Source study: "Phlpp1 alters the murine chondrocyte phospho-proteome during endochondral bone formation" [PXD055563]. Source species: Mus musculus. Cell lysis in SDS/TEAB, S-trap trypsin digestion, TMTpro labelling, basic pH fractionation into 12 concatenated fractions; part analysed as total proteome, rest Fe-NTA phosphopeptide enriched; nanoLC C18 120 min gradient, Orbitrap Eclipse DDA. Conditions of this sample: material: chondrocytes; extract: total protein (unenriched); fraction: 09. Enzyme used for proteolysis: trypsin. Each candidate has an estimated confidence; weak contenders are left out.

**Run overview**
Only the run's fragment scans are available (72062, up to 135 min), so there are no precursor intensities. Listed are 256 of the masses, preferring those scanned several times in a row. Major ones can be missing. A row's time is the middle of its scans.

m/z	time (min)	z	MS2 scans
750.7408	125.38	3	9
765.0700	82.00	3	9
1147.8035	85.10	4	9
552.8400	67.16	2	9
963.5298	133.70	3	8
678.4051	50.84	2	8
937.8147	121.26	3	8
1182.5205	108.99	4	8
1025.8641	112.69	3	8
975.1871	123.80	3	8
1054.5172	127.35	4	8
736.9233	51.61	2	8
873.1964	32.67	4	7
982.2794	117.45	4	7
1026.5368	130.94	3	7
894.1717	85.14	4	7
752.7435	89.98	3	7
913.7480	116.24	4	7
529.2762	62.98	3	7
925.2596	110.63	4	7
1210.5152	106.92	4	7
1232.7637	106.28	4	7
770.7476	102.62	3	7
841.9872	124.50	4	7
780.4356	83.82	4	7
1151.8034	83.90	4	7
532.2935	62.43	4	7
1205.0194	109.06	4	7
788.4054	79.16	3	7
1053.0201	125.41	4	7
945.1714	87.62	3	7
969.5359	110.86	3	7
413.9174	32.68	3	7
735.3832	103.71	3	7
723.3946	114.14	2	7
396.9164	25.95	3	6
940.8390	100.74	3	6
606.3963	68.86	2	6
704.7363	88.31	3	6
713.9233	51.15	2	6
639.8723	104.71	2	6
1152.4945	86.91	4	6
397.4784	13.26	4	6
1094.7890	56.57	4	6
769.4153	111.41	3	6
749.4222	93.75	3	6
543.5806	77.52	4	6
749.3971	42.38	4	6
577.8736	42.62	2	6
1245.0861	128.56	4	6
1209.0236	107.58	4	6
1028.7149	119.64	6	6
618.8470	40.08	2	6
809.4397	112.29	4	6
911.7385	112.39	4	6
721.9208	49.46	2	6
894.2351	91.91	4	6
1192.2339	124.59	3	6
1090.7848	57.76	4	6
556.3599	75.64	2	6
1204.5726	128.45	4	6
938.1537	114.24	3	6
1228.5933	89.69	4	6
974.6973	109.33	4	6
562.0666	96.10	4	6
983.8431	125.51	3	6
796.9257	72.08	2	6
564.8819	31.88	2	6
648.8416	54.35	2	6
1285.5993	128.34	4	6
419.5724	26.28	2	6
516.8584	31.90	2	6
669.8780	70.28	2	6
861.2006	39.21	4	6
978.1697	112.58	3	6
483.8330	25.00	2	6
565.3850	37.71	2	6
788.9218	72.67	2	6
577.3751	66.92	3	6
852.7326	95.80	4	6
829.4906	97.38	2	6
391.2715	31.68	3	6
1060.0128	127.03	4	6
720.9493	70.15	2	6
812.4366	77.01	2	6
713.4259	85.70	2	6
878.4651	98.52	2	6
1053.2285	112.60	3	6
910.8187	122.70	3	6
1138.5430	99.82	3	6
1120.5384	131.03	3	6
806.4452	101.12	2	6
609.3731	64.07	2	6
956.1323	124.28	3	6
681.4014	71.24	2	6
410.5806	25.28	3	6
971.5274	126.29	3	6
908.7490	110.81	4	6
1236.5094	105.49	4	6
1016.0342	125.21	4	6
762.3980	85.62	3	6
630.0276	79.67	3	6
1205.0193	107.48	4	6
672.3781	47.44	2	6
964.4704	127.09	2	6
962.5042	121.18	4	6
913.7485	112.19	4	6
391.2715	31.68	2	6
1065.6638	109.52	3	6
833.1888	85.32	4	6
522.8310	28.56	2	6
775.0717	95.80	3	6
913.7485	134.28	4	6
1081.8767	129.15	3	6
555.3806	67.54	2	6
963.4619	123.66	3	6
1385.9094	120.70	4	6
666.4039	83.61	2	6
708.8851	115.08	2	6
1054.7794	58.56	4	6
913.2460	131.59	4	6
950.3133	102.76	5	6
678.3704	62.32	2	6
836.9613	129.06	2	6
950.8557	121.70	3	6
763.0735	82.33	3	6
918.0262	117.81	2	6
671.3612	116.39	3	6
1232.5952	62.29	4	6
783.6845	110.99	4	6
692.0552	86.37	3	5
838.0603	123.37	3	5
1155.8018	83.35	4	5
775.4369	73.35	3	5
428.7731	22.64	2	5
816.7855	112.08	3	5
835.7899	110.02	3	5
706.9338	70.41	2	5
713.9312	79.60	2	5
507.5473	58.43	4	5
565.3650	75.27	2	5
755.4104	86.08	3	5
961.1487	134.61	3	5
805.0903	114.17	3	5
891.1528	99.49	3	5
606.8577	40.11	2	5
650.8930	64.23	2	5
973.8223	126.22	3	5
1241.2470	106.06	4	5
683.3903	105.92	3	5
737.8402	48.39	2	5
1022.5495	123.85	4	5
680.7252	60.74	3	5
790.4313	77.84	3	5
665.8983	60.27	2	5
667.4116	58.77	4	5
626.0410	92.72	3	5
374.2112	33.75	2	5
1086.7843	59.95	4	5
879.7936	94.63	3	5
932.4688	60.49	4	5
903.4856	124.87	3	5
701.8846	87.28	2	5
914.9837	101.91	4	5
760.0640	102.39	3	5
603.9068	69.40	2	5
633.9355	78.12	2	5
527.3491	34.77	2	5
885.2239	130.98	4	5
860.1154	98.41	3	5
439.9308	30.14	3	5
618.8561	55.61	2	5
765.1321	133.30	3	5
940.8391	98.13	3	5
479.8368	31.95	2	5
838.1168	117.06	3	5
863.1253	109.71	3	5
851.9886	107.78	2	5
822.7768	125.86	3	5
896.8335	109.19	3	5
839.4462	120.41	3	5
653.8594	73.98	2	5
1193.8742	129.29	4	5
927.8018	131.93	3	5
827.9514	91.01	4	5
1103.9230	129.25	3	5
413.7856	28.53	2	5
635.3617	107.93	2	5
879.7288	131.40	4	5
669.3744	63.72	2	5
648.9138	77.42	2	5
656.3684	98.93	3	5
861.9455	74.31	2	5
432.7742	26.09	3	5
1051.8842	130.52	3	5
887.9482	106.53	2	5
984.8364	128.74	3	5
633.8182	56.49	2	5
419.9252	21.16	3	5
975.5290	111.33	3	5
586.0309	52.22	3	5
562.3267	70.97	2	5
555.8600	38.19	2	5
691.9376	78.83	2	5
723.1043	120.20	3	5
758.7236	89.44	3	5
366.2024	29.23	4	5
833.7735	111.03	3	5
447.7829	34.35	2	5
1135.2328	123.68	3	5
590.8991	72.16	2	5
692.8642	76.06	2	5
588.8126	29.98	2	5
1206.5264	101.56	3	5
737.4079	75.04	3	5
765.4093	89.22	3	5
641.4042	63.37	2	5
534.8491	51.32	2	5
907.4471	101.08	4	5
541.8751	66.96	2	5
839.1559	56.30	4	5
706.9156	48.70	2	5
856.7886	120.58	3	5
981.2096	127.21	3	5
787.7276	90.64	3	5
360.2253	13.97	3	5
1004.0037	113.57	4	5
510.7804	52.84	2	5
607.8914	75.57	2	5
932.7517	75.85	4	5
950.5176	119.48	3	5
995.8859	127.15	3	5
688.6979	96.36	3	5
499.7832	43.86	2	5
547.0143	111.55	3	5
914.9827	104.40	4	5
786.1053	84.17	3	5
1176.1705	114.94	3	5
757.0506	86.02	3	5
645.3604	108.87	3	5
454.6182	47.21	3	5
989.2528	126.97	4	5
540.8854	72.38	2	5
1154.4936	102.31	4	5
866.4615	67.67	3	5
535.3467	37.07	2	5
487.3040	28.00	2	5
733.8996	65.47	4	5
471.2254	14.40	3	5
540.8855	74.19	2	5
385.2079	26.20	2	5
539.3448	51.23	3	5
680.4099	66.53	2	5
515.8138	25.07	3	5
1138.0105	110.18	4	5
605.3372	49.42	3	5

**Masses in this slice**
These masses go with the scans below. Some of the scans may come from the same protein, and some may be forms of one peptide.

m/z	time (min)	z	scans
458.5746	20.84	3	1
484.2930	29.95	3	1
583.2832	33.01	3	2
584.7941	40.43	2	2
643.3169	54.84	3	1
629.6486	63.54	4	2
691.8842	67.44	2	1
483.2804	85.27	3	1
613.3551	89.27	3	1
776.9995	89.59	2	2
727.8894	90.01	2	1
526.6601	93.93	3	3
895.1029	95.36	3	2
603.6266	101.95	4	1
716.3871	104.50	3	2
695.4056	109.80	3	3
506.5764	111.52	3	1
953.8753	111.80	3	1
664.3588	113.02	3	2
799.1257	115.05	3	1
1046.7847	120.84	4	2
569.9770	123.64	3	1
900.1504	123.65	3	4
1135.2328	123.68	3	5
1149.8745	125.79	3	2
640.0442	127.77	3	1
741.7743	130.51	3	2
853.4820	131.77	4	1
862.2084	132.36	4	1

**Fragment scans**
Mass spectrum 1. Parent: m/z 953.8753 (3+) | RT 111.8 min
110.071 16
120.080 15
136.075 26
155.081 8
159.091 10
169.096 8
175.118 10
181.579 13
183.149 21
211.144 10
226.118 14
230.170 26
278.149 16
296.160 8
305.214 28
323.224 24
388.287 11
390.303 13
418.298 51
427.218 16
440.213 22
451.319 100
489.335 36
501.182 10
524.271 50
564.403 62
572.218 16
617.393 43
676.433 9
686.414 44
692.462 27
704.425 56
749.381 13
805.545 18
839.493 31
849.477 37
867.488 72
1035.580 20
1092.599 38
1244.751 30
Annotation: 451.32 -> y1 +K[TMTpro]; 564.40 -> y2 +L; 692.46 -> y3 +Q; 805.55 -> y4 +L; 1244.75 -> y8; 418.30 -> b1 +[TMTpro]-L; 489.34 -> b2 +A; 617.39 -> b3 +Q; 704.43 -> b4 +S; 867.49 -> b5 +Y; 1035.58 -> b7 +PA; 1092.60 -> b8 +G; 686.41 -> b4-18; 849.48 -> b5-18; 390.30 -> a1; 676.43 -> a4; 839.49 -> a5; 155.08 -> internal GP; 169.10 -> internal PA; 183.15 -> internal PI-28; 211.14 -> internal PI; 226.12 -> internal PAG; 278.15 -> internal PPT-18; 296.16 -> internal PPT; 427.22 -> internal PTLD; 440.21 -> internal DPIN; 524.27 -> internal PPTLD; 136.08 -> imm(Y); 305.21 -> cleaved tag
Best hit: [TMTpro]-LAQSYPAGPPTLDPINDLQLK[TMTpro] (confidence 99%)
Source protein: Superkiller complex protein 2 (Skic2, Q6NZR5)

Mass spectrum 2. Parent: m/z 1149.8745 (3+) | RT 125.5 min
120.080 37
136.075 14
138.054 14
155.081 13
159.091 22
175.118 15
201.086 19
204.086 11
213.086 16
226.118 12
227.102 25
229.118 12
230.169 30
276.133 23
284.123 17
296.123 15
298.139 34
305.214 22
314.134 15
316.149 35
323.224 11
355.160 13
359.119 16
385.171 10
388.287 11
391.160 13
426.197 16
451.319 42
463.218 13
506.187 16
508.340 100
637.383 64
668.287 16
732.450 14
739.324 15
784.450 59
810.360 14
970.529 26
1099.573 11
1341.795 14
Annotation: 451.32 -> y1 +K[TMTpro]; 508.34 -> y2 +G; 637.38 -> y3 +E; 784.45 -> y4 +F; 970.53 -> y5 +W; 1099.57 -> y6 +E; 316.15 -> b3 +SDL; 463.22 -> b4 +F; 298.14 -> b3-18; 155.08 -> internal GP; 201.09 -> internal EA; 213.09 -> internal PD; 226.12 -> internal AGP; 227.10 -> internal PE; 229.12 -> internal DL; 276.13 -> internal FQ; 284.12 -> internal GPE; 296.12 -> internal PDT-18; 314.13 -> internal PDT; 355.16 -> internal AGPE; 359.12 -> internal QDD; 385.17 -> internal PDTA; 391.16 -> internal FQD; 506.19 -> internal FQDD; 120.08 -> imm(F); 136.08 -> imm(Y); 159.09 -> imm(W); 305.21 -> cleaved tag
Best hit: SDLFQDDLYPDTAGPEAALEAEEWFEGK[TMTpro] (confidence 90%)
Source protein: Coronin-1C (Coro1c, Q9WUM4)

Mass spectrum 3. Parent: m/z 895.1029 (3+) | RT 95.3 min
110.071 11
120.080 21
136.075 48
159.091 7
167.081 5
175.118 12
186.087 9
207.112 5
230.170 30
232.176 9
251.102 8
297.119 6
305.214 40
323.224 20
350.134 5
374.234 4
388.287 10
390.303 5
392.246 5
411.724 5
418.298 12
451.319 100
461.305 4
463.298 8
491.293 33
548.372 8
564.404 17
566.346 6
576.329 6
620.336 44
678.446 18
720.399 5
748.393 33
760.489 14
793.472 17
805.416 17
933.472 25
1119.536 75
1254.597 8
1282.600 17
Annotation: 451.32 -> y1 +K[TMTpro]; 564.40 -> y2 +I; 678.45 -> y3 +N; 793.47 -> y4 +D; 491.29 -> b1 +[TMTpro]-W; 620.34 -> b2 +E; 748.39 -> b3 +Q; 805.42 -> b4 +G; 933.47 -> b5 +Q; 1119.54 -> b7 +AD; 1282.60 -> b8 +Y; 463.30 -> a1; 720.40 -> a3; 1254.60 -> a8; 186.09 -> internal QG; 350.13 -> internal ADY; 120.08 -> imm(F); 136.08 -> imm(Y); 159.09 -> imm(W); 305.21 -> cleaved tag
Best hit: [TMTpro]-WEQGQADYMGADSFDNIK[TMTpro] (confidence 99%)
Source protein: Glycogenin-1 (Gyg1, Q9R062)

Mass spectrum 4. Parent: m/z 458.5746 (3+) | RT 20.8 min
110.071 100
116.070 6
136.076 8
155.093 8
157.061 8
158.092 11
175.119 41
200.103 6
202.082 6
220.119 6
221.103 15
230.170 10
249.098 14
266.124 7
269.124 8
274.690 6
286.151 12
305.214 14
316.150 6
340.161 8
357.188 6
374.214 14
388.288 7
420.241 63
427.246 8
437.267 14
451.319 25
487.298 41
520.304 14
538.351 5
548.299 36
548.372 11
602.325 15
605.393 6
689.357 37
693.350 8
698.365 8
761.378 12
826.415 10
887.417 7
Annotation: 175.12 -> y1 +R; 374.21 -> y3 +AQ; 487.30 -> y4 +I; 602.33 -> y5 +D; 689.36 -> y6 +S; 826.42 -> y7 +H; 420.24 -> b1 +[TMTpro]-D; 548.30 -> b2 +Q; 887.42 -> b5 +HSD; 158.09 -> y1-17; 286.15 -> y2-17; 357.19 -> y3-17; 520.30 -> a2; 200.10 -> internal AQ; 266.12 -> internal QH; 316.15 -> internal SDI; 110.07 -> imm(H); 305.21 -> cleaved tag
Best hit: [TMTpro]-DQHSDIAQR (confidence 99%)
Source protein: Endoplasmic reticulum resident protein 44 (Erp44, Q9D1Q6)

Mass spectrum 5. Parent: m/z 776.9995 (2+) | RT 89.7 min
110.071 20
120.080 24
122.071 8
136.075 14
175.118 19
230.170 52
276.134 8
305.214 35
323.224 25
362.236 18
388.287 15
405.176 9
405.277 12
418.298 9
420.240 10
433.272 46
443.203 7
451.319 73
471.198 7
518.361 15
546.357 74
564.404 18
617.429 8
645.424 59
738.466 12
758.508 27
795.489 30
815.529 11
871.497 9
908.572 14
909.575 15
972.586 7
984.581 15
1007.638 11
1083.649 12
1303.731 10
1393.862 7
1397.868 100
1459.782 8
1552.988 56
Annotation: 451.32 -> y1 +K[TMTpro]; 564.40 -> y2 +L; 738.47 -> y4 +SS; 795.49 -> y5 +G; 908.57 -> y6 +L; 1007.64 -> y7 +V; 362.24 -> b1 +[TMTpro]-G; 433.27 -> b2 +A; 546.36 -> b3 +L; 645.42 -> b4 +V; 758.51 -> b5 +L; 815.53 -> b6 +G; 405.28 -> a2; 518.36 -> a3; 617.43 -> a4; 1552.99 -> prec; 305.21 -> cleaved tag; 909.58 -> y6 M+1
Best hit: [TMTpro]-GALVLGSSLK[TMTpro] (confidence 99%)
Source protein: Glycogenin-1 (Gyg1, Q9R062)

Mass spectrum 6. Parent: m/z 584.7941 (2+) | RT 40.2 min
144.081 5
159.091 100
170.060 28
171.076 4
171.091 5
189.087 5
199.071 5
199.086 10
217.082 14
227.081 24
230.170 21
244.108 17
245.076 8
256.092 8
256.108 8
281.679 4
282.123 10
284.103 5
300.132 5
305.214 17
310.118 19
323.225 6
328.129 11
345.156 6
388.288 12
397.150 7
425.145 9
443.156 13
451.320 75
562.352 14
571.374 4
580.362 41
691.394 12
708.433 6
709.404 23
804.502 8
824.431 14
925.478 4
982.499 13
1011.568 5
Annotation: 451.32 -> y1 +K[TMTpro]; 580.36 -> y2 +E; 709.40 -> y3 +E; 824.43 -> y4 +D; 925.48 -> y5 +T; 982.50 -> y6 +G; 244.11 -> b2 +WG; 345.16 -> b3 +T; 562.35 -> y2-18; 691.39 -> y3-18; 189.09 -> internal TD-28; 199.07 -> internal TD-18; 217.08 -> internal TD; 245.08 -> internal DE; 159.09 -> imm(W); 305.21 -> cleaved tag
Best hit: WGTDEEK[TMTpro] (confidence 99%)
Source protein: Annexin A5 (Anxa5, P48036)

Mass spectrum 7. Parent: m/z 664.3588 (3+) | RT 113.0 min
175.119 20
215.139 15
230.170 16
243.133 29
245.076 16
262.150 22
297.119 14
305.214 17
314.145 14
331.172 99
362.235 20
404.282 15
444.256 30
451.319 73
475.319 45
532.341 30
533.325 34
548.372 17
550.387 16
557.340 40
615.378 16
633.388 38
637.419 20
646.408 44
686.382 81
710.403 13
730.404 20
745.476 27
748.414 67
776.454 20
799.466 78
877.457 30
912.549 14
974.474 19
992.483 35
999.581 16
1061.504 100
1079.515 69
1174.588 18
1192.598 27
Annotation: 175.12 -> y1 +R; 262.15 -> y2 +S; 686.38 -> y6; 799.47 -> y7 +L; 912.55 -> y8 +I; 999.58 -> y9 +S; 362.24 -> b1 +[TMTpro]-G; 475.32 -> b2 +L; 532.34 -> b3 +G; 633.39 -> b4 +T; 748.41 -> b5 +D; 877.46 -> b6 +E; 992.48 -> b7 +D; 1079.52 -> b8 +S; 1192.60 -> b9 +I; 615.38 -> b4-18; 730.40 -> b5-18; 974.47 -> b7-18; 1061.50 -> b8-18; 1174.59 -> b9-18; 215.14 -> internal LT; 245.08 -> internal DE; 305.21 -> cleaved tag
Best hit: [TMTpro]-GLGTDEDSILN[Ammonia-loss]LLTSR (confidence 70%)
Source protein: Annexin A5 (Anxa5, P48036), if the peptide is right

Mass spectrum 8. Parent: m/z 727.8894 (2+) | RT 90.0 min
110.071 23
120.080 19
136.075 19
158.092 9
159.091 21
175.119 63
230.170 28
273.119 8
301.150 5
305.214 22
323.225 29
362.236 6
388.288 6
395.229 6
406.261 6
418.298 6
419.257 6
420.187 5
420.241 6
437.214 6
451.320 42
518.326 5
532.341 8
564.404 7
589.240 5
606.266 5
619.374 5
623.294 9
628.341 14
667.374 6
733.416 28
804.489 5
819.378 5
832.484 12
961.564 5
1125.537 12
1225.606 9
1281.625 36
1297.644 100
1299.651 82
Annotation: 175.12 -> y1 +R; 437.21 -> y3 +FD; 623.29 -> y4 +W; 362.24 -> b1 +[TMTpro]-G; 419.26 -> b2 +G; 532.34 -> b3 +L; 619.37 -> b4 +S; 733.42 -> b5 +N; 832.48 -> b6 +V; 158.09 -> y1-17; 273.12 -> y2-17; 420.19 -> y3-17; 606.27 -> y4-17; 819.38 -> y6-17; 804.49 -> a6; 301.15 -> internal SNV; 120.08 -> imm(F); 159.09 -> imm(W); 305.21 -> cleaved tag
Best hit: [TMTpro]-GGLSNVWFDR (confidence 99%)
Source protein: Lysophospholipase-like protein 1 (Lyplal1, Q3UFF7)

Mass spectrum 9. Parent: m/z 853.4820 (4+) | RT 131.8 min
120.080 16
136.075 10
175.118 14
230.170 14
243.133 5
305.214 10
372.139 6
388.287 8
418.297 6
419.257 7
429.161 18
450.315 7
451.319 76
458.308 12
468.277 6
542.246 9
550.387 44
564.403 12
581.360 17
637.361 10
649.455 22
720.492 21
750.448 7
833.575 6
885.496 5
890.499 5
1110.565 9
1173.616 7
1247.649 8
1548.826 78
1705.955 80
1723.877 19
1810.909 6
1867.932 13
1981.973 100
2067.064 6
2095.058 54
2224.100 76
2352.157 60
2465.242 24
Annotation: 451.32 -> y1 +K[TMTpro]; 550.39 -> y2 +V; 649.46 -> y3 +V; 720.49 -> y4 +A; 833.58 -> y5 +L; 637.36 -> b3 +[TMTpro]-GFQ; 750.45 -> b4 +I; 1723.88 -> b12; 1810.91 -> b13 +S; 1867.93 -> b14 +G; 1981.97 -> b15 +N; 2095.06 -> b16 +L; 2224.10 -> b17 +E; 2352.16 -> b18 +Q; 2465.24 -> b19 +L; 2067.06 -> a16; 1705.96 -> prec^2+; 243.13 -> internal IE; 120.08 -> imm(F); 305.21 -> cleaved tag
Best hit: [TMTpro]-GFQIEETIDRETSGNLEQLLLAVVK[TMTpro] (confidence 99%)
Source protein: Annexin A5 (Anxa5, P48036)

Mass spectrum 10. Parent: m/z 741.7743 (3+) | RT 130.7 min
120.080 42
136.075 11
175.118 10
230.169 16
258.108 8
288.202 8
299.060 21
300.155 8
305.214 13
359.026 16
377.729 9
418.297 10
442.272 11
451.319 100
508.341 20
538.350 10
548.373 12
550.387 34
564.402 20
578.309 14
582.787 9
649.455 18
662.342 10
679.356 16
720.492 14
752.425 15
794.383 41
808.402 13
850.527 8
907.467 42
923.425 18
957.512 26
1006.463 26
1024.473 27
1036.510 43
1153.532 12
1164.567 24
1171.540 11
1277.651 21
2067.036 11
Compared with scan 9, this peptide measures about 1187.60 Da lighter. The peaks in common include that scan's y1, y2, y3 and y4. Moved by the same mass: that scan's b15 to 794.38 (b5 here), b16 to 907.47 (b6 here), b17 to 1036.51 (b7 here), b18 to 1164.57 (b8 here), b19 to 1277.65 (b9 here).
Annotation: 451.32 -> y1 +K[TMTpro]; 550.39 -> y2 +V; 649.46 -> y3 +V; 720.49 -> y4 +A; 679.36 -> b4; 794.38 -> b5 +N[Deamidated]; 907.47 -> b6 +L; 1036.51 -> b7 +E; 1164.57 -> b8 +Q; 1277.65 -> b9 +L; 258.11 -> internal EQ; 305.21 -> cleaved tag
Best hit: [TMTpro]-ETSGN[Deamidated]LEQLLLAVVK[TMTpro] (confidence 98%)
Source protein: Annexin A5 (Anxa5, P48036)

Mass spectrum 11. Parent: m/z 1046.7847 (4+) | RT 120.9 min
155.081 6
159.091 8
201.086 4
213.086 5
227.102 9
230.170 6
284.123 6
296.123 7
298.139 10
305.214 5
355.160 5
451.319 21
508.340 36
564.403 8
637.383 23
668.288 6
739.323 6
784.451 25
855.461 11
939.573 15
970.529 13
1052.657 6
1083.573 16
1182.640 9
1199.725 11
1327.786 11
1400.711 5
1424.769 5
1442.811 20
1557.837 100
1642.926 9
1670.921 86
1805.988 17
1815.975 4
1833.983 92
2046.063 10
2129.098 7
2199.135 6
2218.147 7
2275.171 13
Compared with scan 2, this peptide measures about 736.51 Da heavier. The peaks in common include scan 2's y1, y2, y3, y4 and y5. Shifted by that mass: scan 2's b3 to 1052.66 (b4 here), b4 to 1199.73 (b5 here).
Annotation: 451.32 -> y1 +K[TMTpro]; 508.34 -> y2 +G; 637.38 -> y3 +E; 784.45 -> y4 +F; 970.53 -> y5 +W; 939.57 -> b3 +[TMTpro]-K[TMTpro]SD; 1052.66 -> b4 +L; 1199.73 -> b5 +F; 1327.79 -> b6 +Q; 1442.81 -> b7 +D; 1557.84 -> b8 +D; 1670.92 -> b9 +L; 1833.98 -> b10 +Y; 2046.06 -> b12 +PD; 2218.15 -> b14 +TA; 2275.17 -> b15 +G; 1815.98 -> b10-18; 2129.10 -> b13-18; 1642.93 -> a9; 1805.99 -> a10; 155.08 -> internal GP; 201.09 -> internal EA; 213.09 -> internal PD; 227.10 -> internal PE; 284.12 -> internal GPE; 298.14 -> internal PEA; 355.16 -> internal AGPE; 159.09 -> imm(W); 305.21 -> cleaved tag
Best hit: [TMTpro]-K[TMTpro]SDLFQDDLYPDTAGPEAALEAEEWFEGK[TMTpro] (confidence 99%)
Source protein: Coronin-1C (Coro1c, Q9WUM4)

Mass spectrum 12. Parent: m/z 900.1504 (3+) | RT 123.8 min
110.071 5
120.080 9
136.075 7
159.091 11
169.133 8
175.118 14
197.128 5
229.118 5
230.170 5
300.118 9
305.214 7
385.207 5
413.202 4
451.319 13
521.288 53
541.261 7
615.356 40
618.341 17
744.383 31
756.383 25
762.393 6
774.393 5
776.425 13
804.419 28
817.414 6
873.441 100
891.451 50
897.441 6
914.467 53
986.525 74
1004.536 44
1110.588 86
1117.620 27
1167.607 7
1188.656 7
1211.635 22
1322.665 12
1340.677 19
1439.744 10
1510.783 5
Annotation: 175.12 -> y1 +R; 615.36 -> y5; 817.41 -> y7 +SD; 914.47 -> y8 +P; 1110.59 -> y10 +PV; 1211.64 -> y11 +T; 1340.68 -> y12 +E; 1439.74 -> y13 +V; 1510.78 -> y14 +A; 521.29 -> b2 +[TMTpro]-TD; 618.34 -> b3 +P; 804.42 -> b4 +W; 891.45 -> b5 +S; 1004.54 -> b6 +L; 1117.62 -> b7 +L; 1188.66 -> b8 +A; 897.44 -> y8-17; 1322.67 -> y12-18; 873.44 -> b5-18; 986.53 -> b6-18; 776.43 -> a4; 169.13 -> internal PV-28; 197.13 -> internal PV; 229.12 -> internal VE; 300.12 -> internal PSD; 413.20 -> internal PSDL; 541.26 -> internal PSDLQ; 159.09 -> imm(W); 305.21 -> cleaved tag
Best hit: [TMTpro]-TDPWSLLAAVETPVPSDLQAQR (confidence 99%)
Source protein: Superkiller complex protein 2 (Skic2, Q6NZR5)

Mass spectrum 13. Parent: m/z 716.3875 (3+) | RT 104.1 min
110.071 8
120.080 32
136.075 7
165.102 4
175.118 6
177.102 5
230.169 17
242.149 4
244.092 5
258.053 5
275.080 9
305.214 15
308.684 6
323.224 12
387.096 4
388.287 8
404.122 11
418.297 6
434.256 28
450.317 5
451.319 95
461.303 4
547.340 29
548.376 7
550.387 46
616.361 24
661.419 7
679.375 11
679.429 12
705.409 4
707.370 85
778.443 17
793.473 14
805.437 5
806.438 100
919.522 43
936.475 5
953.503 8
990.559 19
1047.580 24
Annotation: 451.32 -> y1 +K[TMTpro]; 550.39 -> y2 +V; 679.43 -> y3 +E; 793.47 -> y4 +N; 953.50 -> y5 +C[Carbamidomethyl]; 434.26 -> b1 +[TMTpro]-E; 547.34 -> b2 +I; 707.37 -> b3 +C[Carbamidomethyl]; 806.44 -> b4 +V; 919.52 -> b5 +L; 990.56 -> b6 +A; 1047.58 -> b7 +G; 661.42 -> y3-18; 936.48 -> y5-17; 679.38 -> a3; 778.44 -> a4; 242.15 -> internal LAG; 244.09 -> internal NE; 275.08 -> internal C[Carbamidomethyl]N; 404.12 -> internal C[Carbamidomethyl]NE; 120.08 -> imm(F); 305.21 -> cleaved tag
Best hit: [TMTpro]-EIC[Carbamidomethyl]VLAGFC[Carbamidomethyl]NEVK[TMTpro] (confidence 99%)
Source protein: Prosaposin (Psap, Q61207)

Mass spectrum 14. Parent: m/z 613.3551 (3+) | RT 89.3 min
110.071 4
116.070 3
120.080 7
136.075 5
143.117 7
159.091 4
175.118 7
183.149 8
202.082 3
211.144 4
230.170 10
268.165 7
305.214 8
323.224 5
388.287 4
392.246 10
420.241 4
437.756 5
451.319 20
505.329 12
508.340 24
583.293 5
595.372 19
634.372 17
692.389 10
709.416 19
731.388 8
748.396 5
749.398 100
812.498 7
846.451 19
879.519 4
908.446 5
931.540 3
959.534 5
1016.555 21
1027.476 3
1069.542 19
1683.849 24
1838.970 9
Annotation: 451.32 -> y1 +K[TMTpro]; 508.34 -> y2 +G; 595.37 -> y3 +S; 709.42 -> y4 +N; 879.52 -> y6 +GI; 392.25 -> b1 +[TMTpro]-S; 505.33 -> b2 +L; 634.37 -> b3 +E; 749.40 -> b4 +D; 846.45 -> b5 +P; 959.53 -> b6 +L; 1016.56 -> b7 +G; 692.39 -> y4-17; 731.39 -> b4-18; 931.54 -> a6; 183.15 -> internal PL-28; 202.08 -> internal NS; 211.14 -> internal PL; 268.17 -> internal PLG; 305.21 -> cleaved tag
Best hit: [TMTpro]-SLEDPLGINSGK[TMTpro] (confidence 99%)
Source protein: Integrin alpha-1 (Itga1, Q3V3R4)

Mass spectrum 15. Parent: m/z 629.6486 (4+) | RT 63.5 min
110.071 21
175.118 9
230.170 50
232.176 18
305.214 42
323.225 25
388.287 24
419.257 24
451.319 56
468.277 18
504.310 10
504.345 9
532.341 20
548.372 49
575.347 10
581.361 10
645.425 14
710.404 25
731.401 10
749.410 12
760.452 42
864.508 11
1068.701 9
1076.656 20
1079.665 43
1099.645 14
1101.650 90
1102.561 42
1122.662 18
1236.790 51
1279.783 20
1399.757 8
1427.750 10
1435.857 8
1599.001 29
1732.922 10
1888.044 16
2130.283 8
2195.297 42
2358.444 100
Annotation: 451.32 -> y1 +K[TMTpro]; 1068.70 -> y4 +ANK[TMTpro]; 1236.79 -> y6 +PA; 419.26 -> b1 +[TMTpro]-N; 532.34 -> b2 +I; 645.43 -> b3 +L; 760.45 -> b4 +D; 1279.78 -> b6 +SK[TMTpro]; 504.35 -> a2; 305.21 -> cleaved tag
Best hit: [TMTpro]-NILDSK[TMTpro]PAANK[TMTpro]K[TMTpro] (confidence 99%)
Source protein: Coronin-1C (Coro1c, Q9WUM4)

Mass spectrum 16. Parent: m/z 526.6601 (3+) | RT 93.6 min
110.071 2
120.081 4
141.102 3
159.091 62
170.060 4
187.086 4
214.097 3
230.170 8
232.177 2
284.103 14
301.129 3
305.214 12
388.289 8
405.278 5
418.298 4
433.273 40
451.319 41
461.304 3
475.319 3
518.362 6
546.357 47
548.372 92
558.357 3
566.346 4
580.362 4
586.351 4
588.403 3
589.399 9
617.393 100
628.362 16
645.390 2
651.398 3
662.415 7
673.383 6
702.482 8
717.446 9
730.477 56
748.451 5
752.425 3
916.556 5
Annotation: 451.32 -> y1 +K[TMTpro]; 548.37 -> y2 +P; 662.42 -> y3 +N; 433.27 -> b1 +[TMTpro]-Q; 546.36 -> b2 +L; 617.39 -> b3 +A; 730.48 -> b4 +L; 916.56 -> b5 +W; 645.39 -> y3-17; 405.28 -> a1; 518.36 -> a2; 589.40 -> a3; 702.48 -> a4; 301.13 -> internal WN; 159.09 -> imm(W); 305.21 -> cleaved tag
Best hit: [TMTpro]-QLALWNPK[TMTpro] (confidence 99%)
Source protein: Coronin-1C (Coro1c, Q9WUM4)

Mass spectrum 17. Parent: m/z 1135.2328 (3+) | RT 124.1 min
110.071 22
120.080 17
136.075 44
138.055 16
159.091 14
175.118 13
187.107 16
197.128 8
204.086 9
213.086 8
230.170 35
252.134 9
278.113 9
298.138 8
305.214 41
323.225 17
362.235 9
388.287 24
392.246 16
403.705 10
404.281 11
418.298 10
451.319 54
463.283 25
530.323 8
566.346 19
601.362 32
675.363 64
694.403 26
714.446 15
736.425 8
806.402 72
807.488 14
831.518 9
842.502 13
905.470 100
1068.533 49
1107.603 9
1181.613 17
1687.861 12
Annotation: 451.32 -> y1 +K[TMTpro]; 566.35 -> y2 +D; 694.40 -> y3 +Q; 807.49 -> y4 +I; 1107.60 -> y6 +NW; 392.25 -> b1 +[TMTpro]-S; 463.28 -> b2 +A; 675.36 -> b4 +PD; 806.40 -> b5 +M; 905.47 -> b6 +V; 1068.53 -> b7 +Y; 1181.61 -> b8 +L; 213.09 -> internal PD; 278.11 -> internal YN; 120.08 -> imm(F); 136.08 -> imm(Y); 159.09 -> imm(W); 305.21 -> cleaved tag
Best hit: [TMTpro]-SAPDMVYLGSMTNFDVTYNWIQDK[TMTpro] (confidence 99%)
Source protein: Endoplasmic reticulum resident protein 44 (Erp44, Q9D1Q6)

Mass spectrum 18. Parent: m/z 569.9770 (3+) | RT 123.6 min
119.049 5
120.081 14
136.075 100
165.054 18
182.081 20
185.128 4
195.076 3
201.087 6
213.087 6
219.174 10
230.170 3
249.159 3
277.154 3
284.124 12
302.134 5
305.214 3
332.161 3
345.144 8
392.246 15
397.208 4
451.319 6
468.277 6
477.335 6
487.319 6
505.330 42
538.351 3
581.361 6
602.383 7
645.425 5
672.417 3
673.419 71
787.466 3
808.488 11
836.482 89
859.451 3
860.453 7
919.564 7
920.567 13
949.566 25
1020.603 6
Annotation: 182.08 -> y1 +Y; 345.14 -> y2 +Y; 392.25 -> b1 +[TMTpro]-S; 505.33 -> b2 +I; 602.38 -> b3 +P; 673.42 -> b4 +A; 836.48 -> b5 +Y; 949.57 -> b6 +L; 1020.60 -> b7 +A; 487.32 -> b2-18; 477.34 -> a2; 645.43 -> a4; 808.49 -> a5; 185.13 -> internal LA; 201.09 -> internal AE; 249.16 -> internal YL-28; 277.15 -> internal YL; 284.12 -> internal AET-18; 302.13 -> internal AET; 332.16 -> internal PAY; 136.08 -> imm(Y); 305.21 -> cleaved tag
Best hit: [TMTpro]-SIPAYLAETLYY (confidence 99%)
Source protein: Annexin A5 (Anxa5, P48036)

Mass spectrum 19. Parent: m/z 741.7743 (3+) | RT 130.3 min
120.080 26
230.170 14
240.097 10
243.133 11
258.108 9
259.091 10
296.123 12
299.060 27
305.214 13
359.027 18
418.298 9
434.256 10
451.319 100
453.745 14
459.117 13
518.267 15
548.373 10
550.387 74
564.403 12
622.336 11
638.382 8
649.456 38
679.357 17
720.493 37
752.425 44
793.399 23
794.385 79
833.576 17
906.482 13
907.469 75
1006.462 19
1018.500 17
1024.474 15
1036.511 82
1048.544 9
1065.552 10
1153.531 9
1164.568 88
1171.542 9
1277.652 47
Same precursor as scan 10 and at about the same time. Recurring here: that scan's b6, b7, b8, b9, y1, y2, y3 and y4.
Annotation: 451.32 -> y1 +K[TMTpro]; 550.39 -> y2 +V; 649.46 -> y3 +V; 720.49 -> y4 +A; 833.58 -> y5 +L; 434.26 -> b1 +[TMTpro]-E; 622.34 -> b3 +TS; 679.36 -> b4 +G; 794.39 -> b5 +N[Deamidated]; 907.47 -> b6 +L; 1036.51 -> b7 +E; 1164.57 -> b8 +Q; 1277.65 -> b9 +L; 1018.50 -> b7-18; 240.10 -> internal EQ-18; 243.13 -> internal LE; 258.11 -> internal EQ; 305.21 -> cleaved tag
Best hit: [TMTpro]-ETSGN[Deamidated]LEQLLLAVVK[TMTpro] (confidence 95%)
Source protein: Annexin A5 (Anxa5, P48036)

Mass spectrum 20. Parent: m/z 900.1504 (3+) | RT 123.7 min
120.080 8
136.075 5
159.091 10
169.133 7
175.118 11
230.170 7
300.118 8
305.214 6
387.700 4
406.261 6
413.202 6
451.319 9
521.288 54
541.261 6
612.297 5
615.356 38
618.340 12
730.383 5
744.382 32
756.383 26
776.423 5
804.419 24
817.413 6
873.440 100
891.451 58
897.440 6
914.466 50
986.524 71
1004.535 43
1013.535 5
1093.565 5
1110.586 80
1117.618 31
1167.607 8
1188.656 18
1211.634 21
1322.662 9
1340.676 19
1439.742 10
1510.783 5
The same precursor as scan 12 and at about the same time. Recurring here: that scan's y5, y7, y8, y10, y11, y12, y13 and y14.
Annotation: 175.12 -> y1 +R; 615.36 -> y5; 730.38 -> y6 +D; 817.41 -> y7 +S; 914.47 -> y8 +P; 1013.54 -> y9 +V; 1110.59 -> y10 +P; 1211.63 -> y11 +T; 1340.68 -> y12 +E; 1439.74 -> y13 +V; 1510.78 -> y14 +A; 406.26 -> b1 +[TMTpro]-T; 521.29 -> b2 +D; 618.34 -> b3 +P; 804.42 -> b4 +W; 891.45 -> b5 +S; 1004.54 -> b6 +L; 1117.62 -> b7 +L; 1188.66 -> b8 +A; 897.44 -> y8-17; 1093.57 -> y10-17; 1322.66 -> y12-18; 873.44 -> b5-18; 986.52 -> b6-18; 776.42 -> a4; 300.12 -> internal PSD; 413.20 -> internal PSDL; 541.26 -> internal PSDLQ; 612.30 -> internal PSDLQA; 159.09 -> imm(W); 305.21 -> cleaved tag
Best hit: [TMTpro]-TDPWSLLAAVETPVPSDLQAQR (confidence 99%)
Source protein: Superkiller complex protein 2 (Skic2, Q6NZR5)

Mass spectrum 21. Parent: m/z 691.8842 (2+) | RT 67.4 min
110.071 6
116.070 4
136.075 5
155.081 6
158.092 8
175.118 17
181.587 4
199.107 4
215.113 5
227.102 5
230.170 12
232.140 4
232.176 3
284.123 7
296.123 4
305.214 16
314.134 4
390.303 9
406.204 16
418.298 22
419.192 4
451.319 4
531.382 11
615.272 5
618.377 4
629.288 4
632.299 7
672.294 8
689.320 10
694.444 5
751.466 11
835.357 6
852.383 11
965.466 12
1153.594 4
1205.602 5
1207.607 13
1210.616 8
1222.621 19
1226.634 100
Annotation: 175.12 -> y1 +R; 232.14 -> y2 +G; 406.20 -> y4 +SS; 632.30 -> y6 +PE; 689.32 -> y7 +G; 852.38 -> y8 +Y; 965.47 -> y9 +L; 418.30 -> b1 +[TMTpro]-L; 531.38 -> b2 +L; 694.44 -> b3 +Y; 751.47 -> b4 +G; 158.09 -> y1-17; 215.11 -> y2-17; 615.27 -> y6-17; 672.29 -> y7-17; 835.36 -> y8-17; 390.30 -> a1; 155.08 -> internal GP; 199.11 -> internal PE-28; 227.10 -> internal PE; 284.12 -> internal GPE; 296.12 -> internal PES-18; 314.13 -> internal PES; 136.08 -> imm(Y); 305.21 -> cleaved tag
Best hit: [TMTpro]-LLYGPESSGR (confidence 99%)
Source protein: Nucleolar pre-ribosomal-associated protein 1 (Urb1, Q571H0)

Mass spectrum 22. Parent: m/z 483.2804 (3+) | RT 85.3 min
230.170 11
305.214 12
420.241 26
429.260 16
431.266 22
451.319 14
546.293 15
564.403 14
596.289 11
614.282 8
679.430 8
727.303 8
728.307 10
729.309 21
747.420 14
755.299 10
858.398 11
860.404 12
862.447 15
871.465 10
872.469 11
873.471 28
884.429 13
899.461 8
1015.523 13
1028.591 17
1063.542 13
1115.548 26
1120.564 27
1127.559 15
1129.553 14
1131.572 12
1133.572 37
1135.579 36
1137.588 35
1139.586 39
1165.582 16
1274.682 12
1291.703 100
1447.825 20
Annotation: 451.32 -> y1 +K[TMTpro]; 564.40 -> y2 +L; 1028.59 -> y6; 420.24 -> b1 +[TMTpro]-D; 747.42 -> b4 +LVD; 884.43 -> b5 +D[Cation:Na]; 1447.83 -> prec; 305.21 -> cleaved tag
Best hit: [TMTpro]-DLVDDLK[TMTpro] plus a sodium ion in place of a proton (+21.982 Da), site not determined (confidence 40%)
Source protein: Annexin A5 (Anxa5, P48036), if the peptide is right

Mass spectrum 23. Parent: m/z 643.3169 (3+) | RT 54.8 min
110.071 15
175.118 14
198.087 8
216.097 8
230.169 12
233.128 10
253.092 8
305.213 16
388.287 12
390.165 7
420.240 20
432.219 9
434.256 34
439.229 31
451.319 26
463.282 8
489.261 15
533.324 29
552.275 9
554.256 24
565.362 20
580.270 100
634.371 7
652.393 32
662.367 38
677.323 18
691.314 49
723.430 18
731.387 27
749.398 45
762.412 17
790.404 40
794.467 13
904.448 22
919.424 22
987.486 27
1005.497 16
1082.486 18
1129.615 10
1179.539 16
Annotation: 175.12 -> y1 +R; 439.23 -> y3 +YT; 554.26 -> y4 +D; 691.31 -> y5 +H; 919.42 -> y7 +EV; 1082.49 -> y8 +Y; 1179.54 -> y9 +P; 434.26 -> b1 +[TMTpro]-E; 533.32 -> b2 +V; 662.37 -> b3 +E; 749.40 -> b4 +S; 731.39 -> b4-18; 634.37 -> a3; 253.09 -> internal HD; 390.17 -> internal PYE; 110.07 -> imm(H); 305.21 -> cleaved tag
Best hit: [TMTpro]-EVESPYEVHDYTR (confidence 99%)
Source protein: GRB10-interacting GYF protein 2 (Gigyf2, Q6Y7W8)
Likely co-fragmented peptide: [TMTpro]-DC[Carbamidomethyl]PLNTEAASNK[TMTpro] (3+), giving 451.32 -> y1; 565.36 -> y2; 580.27 -> b2; 652.39 -> y3; 677.32 -> b3; 723.43 -> y4; 790.40 -> b4; 794.47 -> y5; 904.45 -> b5; 1005.50 -> b6

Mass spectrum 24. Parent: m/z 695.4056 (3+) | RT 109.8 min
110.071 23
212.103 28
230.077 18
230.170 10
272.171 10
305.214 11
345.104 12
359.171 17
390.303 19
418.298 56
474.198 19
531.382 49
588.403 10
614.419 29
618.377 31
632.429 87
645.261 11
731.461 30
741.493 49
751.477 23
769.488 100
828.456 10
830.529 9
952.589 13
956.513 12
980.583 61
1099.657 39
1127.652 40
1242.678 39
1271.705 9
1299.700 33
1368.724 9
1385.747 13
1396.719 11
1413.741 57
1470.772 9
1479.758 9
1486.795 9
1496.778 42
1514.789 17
Annotation: 272.17 -> y2 +PR; 828.46 -> y7; 956.51 -> y8 +Q; 618.38 -> b3 +[TMTpro]-ALE; 731.46 -> b4 +L; 830.53 -> b5 +V; 305.21 -> cleaved tag
Best hit: [TMTpro]-ALELVGQLQDQTVLPR (confidence 85%)
Source protein: Huntingtin-interacting protein 1-related protein (Hip1r, Q9JKY5)

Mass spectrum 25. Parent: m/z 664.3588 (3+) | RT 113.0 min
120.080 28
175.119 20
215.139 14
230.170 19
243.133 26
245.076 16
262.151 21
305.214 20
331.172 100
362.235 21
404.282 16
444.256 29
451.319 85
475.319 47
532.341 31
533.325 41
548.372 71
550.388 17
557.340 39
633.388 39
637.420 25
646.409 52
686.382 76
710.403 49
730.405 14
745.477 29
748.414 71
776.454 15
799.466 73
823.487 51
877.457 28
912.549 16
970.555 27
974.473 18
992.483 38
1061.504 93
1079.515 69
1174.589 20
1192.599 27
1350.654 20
Annotation: 175.12 -> y1 +R; 262.15 -> y2 +S; 686.38 -> y6; 799.47 -> y7 +L; 912.55 -> y8 +I; 362.24 -> b1 +[TMTpro]-G; 475.32 -> b2 +L; 532.34 -> b3 +G; 633.39 -> b4 +T; 748.41 -> b5 +D; 877.46 -> b6 +E; 992.48 -> b7 +D; 1079.52 -> b8 +S; 1192.60 -> b9 +I; 730.41 -> b5-18; 974.47 -> b7-18; 1061.50 -> b8-18; 1174.59 -> b9-18; 215.14 -> internal LT; 245.08 -> internal DE; 305.21 -> cleaved tag
Best hit: [TMTpro]-GLGTDEDSILN[Ammonia-loss]LLTSR (confidence 70%)
Source protein: Annexin A5 (Anxa5, P48036), if the peptide is right

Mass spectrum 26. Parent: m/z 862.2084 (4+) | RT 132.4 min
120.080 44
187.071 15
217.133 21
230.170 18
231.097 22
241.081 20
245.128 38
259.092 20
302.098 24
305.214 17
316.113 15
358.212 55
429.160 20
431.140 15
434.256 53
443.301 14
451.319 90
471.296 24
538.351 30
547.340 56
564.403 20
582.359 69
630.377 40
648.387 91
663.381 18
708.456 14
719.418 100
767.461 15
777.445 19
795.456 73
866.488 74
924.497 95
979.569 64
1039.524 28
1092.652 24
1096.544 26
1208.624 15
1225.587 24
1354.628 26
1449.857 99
Annotation: 451.32 -> y1 +K[TMTpro]; 582.36 -> y2 +M; 719.42 -> y3 +H; 866.49 -> y4 +F; 979.57 -> y5 +L; 1092.65 -> y6 +I; 1449.86 -> y9 +PFL; 434.26 -> b1 +[TMTpro]-E; 547.34 -> b2 +I; 648.39 -> b3 +T; 795.46 -> b4 +F; 924.50 -> b5 +E; 1039.52 -> b6 +N[Deamidated]; 1096.54 -> b7 +G; 1225.59 -> b8 +E; 1354.63 -> b9 +E; 630.38 -> b3-18; 777.45 -> b4-18; 767.46 -> a4; 187.07 -> internal GE; 217.13 -> internal PF-28; 231.10 -> internal TE; 241.08 -> internal EE-18; 245.13 -> internal PF; 259.09 -> internal EE; 302.10 -> internal EN[Deamidated]G; 316.11 -> internal GEE; 358.21 -> internal LPF; 431.14 -> internal EN[Deamidated]GE; 471.30 -> internal LPFL; 120.08 -> imm(F); 305.21 -> cleaved tag
Best hit: [TMTpro]-EITFEN[Deamidated]GEELTEEGLPFLILFHMK[TMTpro] (confidence 99%)
Source protein: Endoplasmic reticulum resident protein 44 (Erp44, Q9D1Q6)

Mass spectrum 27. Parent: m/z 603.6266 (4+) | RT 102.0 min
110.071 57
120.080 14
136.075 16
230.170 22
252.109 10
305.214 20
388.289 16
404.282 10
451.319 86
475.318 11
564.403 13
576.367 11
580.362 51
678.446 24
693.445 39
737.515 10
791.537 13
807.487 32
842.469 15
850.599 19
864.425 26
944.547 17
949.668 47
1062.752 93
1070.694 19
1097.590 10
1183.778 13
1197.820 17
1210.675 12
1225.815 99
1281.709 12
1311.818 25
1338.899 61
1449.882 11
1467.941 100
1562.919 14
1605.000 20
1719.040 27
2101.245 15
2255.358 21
Annotation: 451.32 -> y1 +K[TMTpro]; 580.36 -> y2 +E; 693.45 -> y3 +L; 807.49 -> y4 +N; 944.55 -> y5 +H; 737.52 -> b1 +[TMTpro]-K[TMTpro]; 850.60 -> b2 +L; 949.67 -> b3 +V; 1062.75 -> b4 +L; 1225.82 -> b5 +Y; 1338.90 -> b6 +L; 1467.94 -> b7 +E; 1605.00 -> b8 +H; 1719.04 -> b9 +N; 1197.82 -> a5; 252.11 -> internal HN; 110.07 -> imm(H); 136.08 -> imm(Y); 305.21 -> cleaved tag
Best hit: [TMTpro]-K[TMTpro]LVLYLEHNLEK[TMTpro] (confidence 99%)
Source protein: Prosaposin (Psap, Q61207)

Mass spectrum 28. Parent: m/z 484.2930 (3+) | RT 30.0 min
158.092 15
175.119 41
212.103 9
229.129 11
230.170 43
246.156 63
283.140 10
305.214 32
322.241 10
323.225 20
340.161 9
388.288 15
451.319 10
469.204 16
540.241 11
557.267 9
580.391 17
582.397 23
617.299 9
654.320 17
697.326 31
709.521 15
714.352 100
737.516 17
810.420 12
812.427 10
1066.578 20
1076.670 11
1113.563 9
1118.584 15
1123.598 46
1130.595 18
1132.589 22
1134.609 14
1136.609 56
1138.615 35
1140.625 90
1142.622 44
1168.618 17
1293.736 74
Annotation: 175.12 -> y1 +R; 246.16 -> y2 +A; 617.30 -> y7; 714.35 -> y8 +P; 737.52 -> b1 +[TMTpro]-K[TMTpro]; 1076.67 -> b6; 158.09 -> y1-17; 229.13 -> y2-17; 697.33 -> y8-17; 709.52 -> a1; 212.10 -> internal PGG; 283.14 -> internal PGGA; 340.16 -> internal PGGAG; 469.20 -> internal PGGAGE; 305.21 -> cleaved tag
Best hit: [TMTpro]-K[TMTpro]PGGAGEAR (confidence 75%); else [TMTpro]-K[TMTpro]PGQEGAR (confidence 25%)
Source protein: 1-acyl-sn-glycerol-3-phosphate acyltransferase alpha (Agpat1, O35083), if the peptide is right

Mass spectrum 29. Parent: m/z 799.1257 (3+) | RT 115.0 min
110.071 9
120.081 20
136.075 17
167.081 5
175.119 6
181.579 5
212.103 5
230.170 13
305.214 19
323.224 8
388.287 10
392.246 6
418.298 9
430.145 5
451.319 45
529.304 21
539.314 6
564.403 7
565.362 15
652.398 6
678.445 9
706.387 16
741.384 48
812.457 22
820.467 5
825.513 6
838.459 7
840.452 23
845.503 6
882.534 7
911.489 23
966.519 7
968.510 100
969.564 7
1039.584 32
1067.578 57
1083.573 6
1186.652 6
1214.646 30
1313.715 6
Annotation: 451.32 -> y1 +K[TMTpro]; 565.36 -> y2 +N; 678.45 -> y3 +L; 825.51 -> y4 +F; 882.53 -> y5 +G; 969.56 -> y6 +S; 392.25 -> b1 +[TMTpro]-S; 529.30 -> b2 +H; 741.38 -> b4 +PD; 840.45 -> b5 +V; 911.49 -> b6 +A; 968.51 -> b7 +G; 1067.58 -> b8 +V; 1214.65 -> b9 +F; 1313.72 -> b10 +V; 812.46 -> a5; 1039.58 -> a8; 1186.65 -> a9; 110.07 -> imm(H); 120.08 -> imm(F); 305.21 -> cleaved tag
Best hit: [TMTpro]-SHPDVAGVFVLSGFLNK[TMTpro] (confidence 99%)
Source protein: Lysophospholipase-like protein 1 (Lyplal1, Q3UFF7)

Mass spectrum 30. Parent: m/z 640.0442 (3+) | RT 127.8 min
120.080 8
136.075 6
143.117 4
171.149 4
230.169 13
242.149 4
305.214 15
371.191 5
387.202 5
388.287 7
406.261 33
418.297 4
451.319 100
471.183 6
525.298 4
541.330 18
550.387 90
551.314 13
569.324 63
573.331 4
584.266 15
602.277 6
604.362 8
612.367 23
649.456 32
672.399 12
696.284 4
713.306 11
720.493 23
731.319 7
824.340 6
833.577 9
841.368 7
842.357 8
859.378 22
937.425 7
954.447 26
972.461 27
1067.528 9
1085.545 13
Compared with scan 10, this peptide measures about 305.19 Da lighter. The peaks in common include that scan's y1, y2, y3 and y4. Moved by the same mass: scan 10's b6 to 602.28, b7 to 731.32, b8 to 859.38, b9 to 972.46.
Annotation: 451.32 -> y1 +K[TMTpro]; 550.39 -> y2 +V; 649.46 -> y3 +V; 720.49 -> y4 +A; 833.58 -> y5 +L; 602.28 -> b6; 731.32 -> b7 +E; 859.38 -> b8 +Q; 972.46 -> b9 +L; 1085.55 -> b10 +L; 471.18 -> b5-18; 584.27 -> b6-18; 713.31 -> b7-18; 841.37 -> b8-18; 842.36 -> b8-17; 954.45 -> b9-18; 1067.53 -> b10-18; 242.15 -> internal QL; 371.19 -> internal LEQ; 305.21 -> cleaved tag
Best hit: ETSGNLEQLLLAVVK[TMTpro] (confidence 99%)
Source protein: Annexin A5 (Anxa5, P48036)

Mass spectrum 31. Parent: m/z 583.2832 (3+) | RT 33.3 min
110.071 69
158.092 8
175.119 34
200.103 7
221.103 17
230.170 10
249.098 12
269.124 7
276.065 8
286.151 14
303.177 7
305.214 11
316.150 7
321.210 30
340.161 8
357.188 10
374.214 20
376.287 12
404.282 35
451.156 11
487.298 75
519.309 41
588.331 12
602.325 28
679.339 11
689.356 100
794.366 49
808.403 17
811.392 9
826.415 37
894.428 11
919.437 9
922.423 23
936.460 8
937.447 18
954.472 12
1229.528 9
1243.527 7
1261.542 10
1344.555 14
Against scan 4, this peptide measures about 374.13 Da heavier. Shared peaks include that scan's y1, y3, y4, y5, y6 and y7. Moved by the same mass: that scan's b1 to 794.37 (b4 here), b2 to 922.42 (b5 here), b5 to 1261.54 (b8 here).
Annotation: 175.12 -> y1 +R; 303.18 -> y2 +Q; 374.21 -> y3 +A; 487.30 -> y4 +I; 602.33 -> y5 +D; 689.36 -> y6 +S; 826.42 -> y7 +H; 954.47 -> y8 +Q; 1229.53 -> y10 +C[Carbamidomethyl]D; 1344.56 -> y11 +D; 404.28 -> b1 +[TMTpro]-V; 519.31 -> b2 +D; 679.34 -> b3 +C[Carbamidomethyl]; 794.37 -> b4 +D; 922.42 -> b5 +Q; 1261.54 -> b8 +HSD; 158.09 -> y1-17; 286.15 -> y2-17; 357.19 -> y3-17; 808.40 -> y7-18; 936.46 -> y8-18; 937.45 -> y8-17; 1243.53 -> b8-18; 376.29 -> a1; 894.43 -> a5; 200.10 -> internal AQ; 276.07 -> internal DC[Carbamidomethyl]; 316.15 -> internal SDI; 110.07 -> imm(H); 305.21 -> cleaved tag
Best hit: [TMTpro]-VDC[Carbamidomethyl]DQHSDIAQR (confidence 99%)
Source protein: Endoplasmic reticulum resident protein 44 (Erp44, Q9D1Q6)

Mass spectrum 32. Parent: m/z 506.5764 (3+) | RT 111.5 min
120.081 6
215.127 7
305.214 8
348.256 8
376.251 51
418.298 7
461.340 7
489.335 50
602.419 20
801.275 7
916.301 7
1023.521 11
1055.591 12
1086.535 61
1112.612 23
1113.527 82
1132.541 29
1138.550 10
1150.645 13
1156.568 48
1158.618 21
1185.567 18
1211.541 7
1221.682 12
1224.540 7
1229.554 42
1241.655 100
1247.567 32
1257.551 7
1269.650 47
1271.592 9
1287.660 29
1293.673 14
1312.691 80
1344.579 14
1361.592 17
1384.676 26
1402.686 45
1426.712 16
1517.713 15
Annotation: 916.30 -> y8; 376.25 -> b1 +[TMTpro]-A; 489.34 -> b2 +L; 602.42 -> b3 +L; 1269.65 -> b9; 1384.68 -> b10 +D; 348.26 -> a1; 461.34 -> a2; 1241.66 -> a9; 1517.71 -> prec; 305.21 -> cleaved tag
Best hit: [TMTpro]-ALLLLC[Carbamidomethyl]GGEDD with a calcium ion in place of two protons (+37.947 Da); the site is not settled (confidence 90%)
Source protein: Annexin A5 (Anxa5, P48036)

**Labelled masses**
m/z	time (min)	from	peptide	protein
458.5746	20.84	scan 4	[TMTpro]-DQHSDIAQR	Erp44
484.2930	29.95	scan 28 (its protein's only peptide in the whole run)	[TMTpro]-K[TMTpro]PGGAGEAR (uncertain)	Agpat1, if the peptide is right (rests on one peptide)
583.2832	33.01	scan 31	[TMTpro]-VDC[Carbamidomethyl]DQHSDIAQR	Erp44
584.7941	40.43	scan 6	WGTDEEK[TMTpro]	Anxa5
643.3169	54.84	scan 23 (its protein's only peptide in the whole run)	[TMTpro]-EVESPYEVHDYTR	Gigyf2 (rests on one peptide)
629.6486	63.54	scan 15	[TMTpro]-NILDSK[TMTpro]PAANK[TMTpro]K[TMTpro]	Coro1c
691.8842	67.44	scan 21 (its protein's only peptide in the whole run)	[TMTpro]-LLYGPESSGR	Urb1 (rests on one peptide)
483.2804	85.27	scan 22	[TMTpro]-DLVDDLK[TMTpro] plus a sodium ion in place of a proton (+21.982 Da), site not determined (only a guess)	Anxa5, if the peptide is right
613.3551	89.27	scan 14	[TMTpro]-SLEDPLGINSGK[TMTpro]	Itga1
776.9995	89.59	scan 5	[TMTpro]-GALVLGSSLK[TMTpro]	Gyg1
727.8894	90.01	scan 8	[TMTpro]-GGLSNVWFDR	Lyplal1
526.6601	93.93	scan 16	[TMTpro]-QLALWNPK[TMTpro]	Coro1c
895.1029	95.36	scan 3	[TMTpro]-WEQGQADYMGADSFDNIK[TMTpro]	Gyg1
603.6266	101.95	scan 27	[TMTpro]-K[TMTpro]LVLYLEHNLEK[TMTpro]	Psap
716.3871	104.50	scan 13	[TMTpro]-EIC[Carbamidomethyl]VLAGFC[Carbamidomethyl]NEVK[TMTpro]	Psap
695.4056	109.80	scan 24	[TMTpro]-ALELVGQLQDQTVLPR	Hip1r
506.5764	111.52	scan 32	[TMTpro]-ALLLLC[Carbamidomethyl]GGEDD with a calcium ion in place of two protons (+37.947 Da) (unlocalised)	Anxa5
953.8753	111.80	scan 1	[TMTpro]-LAQSYPAGPPTLDPINDLQLK[TMTpro]	Skic2
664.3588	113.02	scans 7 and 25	[TMTpro]-GLGTDEDSILN[Ammonia-loss]LLTSR (uncertain)	Anxa5, if the peptide is right
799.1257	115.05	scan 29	[TMTpro]-SHPDVAGVFVLSGFLNK[TMTpro]	Lyplal1
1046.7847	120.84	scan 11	[TMTpro]-K[TMTpro]SDLFQDDLYPDTAGPEAALEAEEWFEGK[TMTpro]	Coro1c
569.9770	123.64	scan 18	[TMTpro]-SIPAYLAETLYY	Anxa5
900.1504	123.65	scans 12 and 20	[TMTpro]-TDPWSLLAAVETPVPSDLQAQR	Skic2
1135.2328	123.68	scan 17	[TMTpro]-SAPDMVYLGSMTNFDVTYNWIQDK[TMTpro]	Erp44
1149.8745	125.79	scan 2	SDLFQDDLYPDTAGPEAALEAEEWFEGK[TMTpro]	Coro1c
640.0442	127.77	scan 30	ETSGNLEQLLLAVVK[TMTpro]	Anxa5
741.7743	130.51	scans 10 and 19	[TMTpro]-ETSGN[Deamidated]LEQLLLAVVK[TMTpro]	Anxa5
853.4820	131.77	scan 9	[TMTpro]-GFQIEETIDRETSGNLEQLLLAVVK[TMTpro]	Anxa5
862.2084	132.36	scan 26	[TMTpro]-EITFEN[Deamidated]GEELTEEGLPFLILFHMK[TMTpro]	Erp44

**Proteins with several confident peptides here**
- Scans 1, 12 and 20: 2 peptides of Superkiller complex protein 2 (Skic2, Q6NZR5). These scans cover residues 85-106 and 969-989 of its 1244 residues.
- Scans 2, 11, 15 and 16: 4 peptides of Coronin-1C (Coro1c, Q9WUM4). These scans cover residues 244-251, 353-381 and 408-419 of its 474 residues.
- Scans 3 and 5: 2 peptides of Glycogenin-1 (Gyg1, Q9R062). These scans cover residues 18-27 and 308-325 of its 333 residues.
- Scans 4, 17, 26 and 31: 4 peptides of Endoplasmic reticulum resident protein 44 (Erp44, Q9D1Q6). These scans cover residues 90-101, 217-240 and 247-270 of its 406 residues.
- Scans 6, 9, 10, 18, 19, 30 and 32: 5 peptides of Annexin A5 (Anxa5, P48036). These scans cover residues 185-191, 216-240, 244-255 and 309-319 of its 319 residues. Scans 7, 22 and 25 may belong here too.
- Scans 8 and 29: 2 peptides of Lysophospholipase-like protein 1 (Lyplal1, Q3UFF7). These scans cover residues 72-81 and 138-154 of its 239 residues.
- Scans 13 and 27: 2 peptides of Prosaposin (Psap, Q61207). These scans cover residues 265-277 and 447-458 of its 557 residues.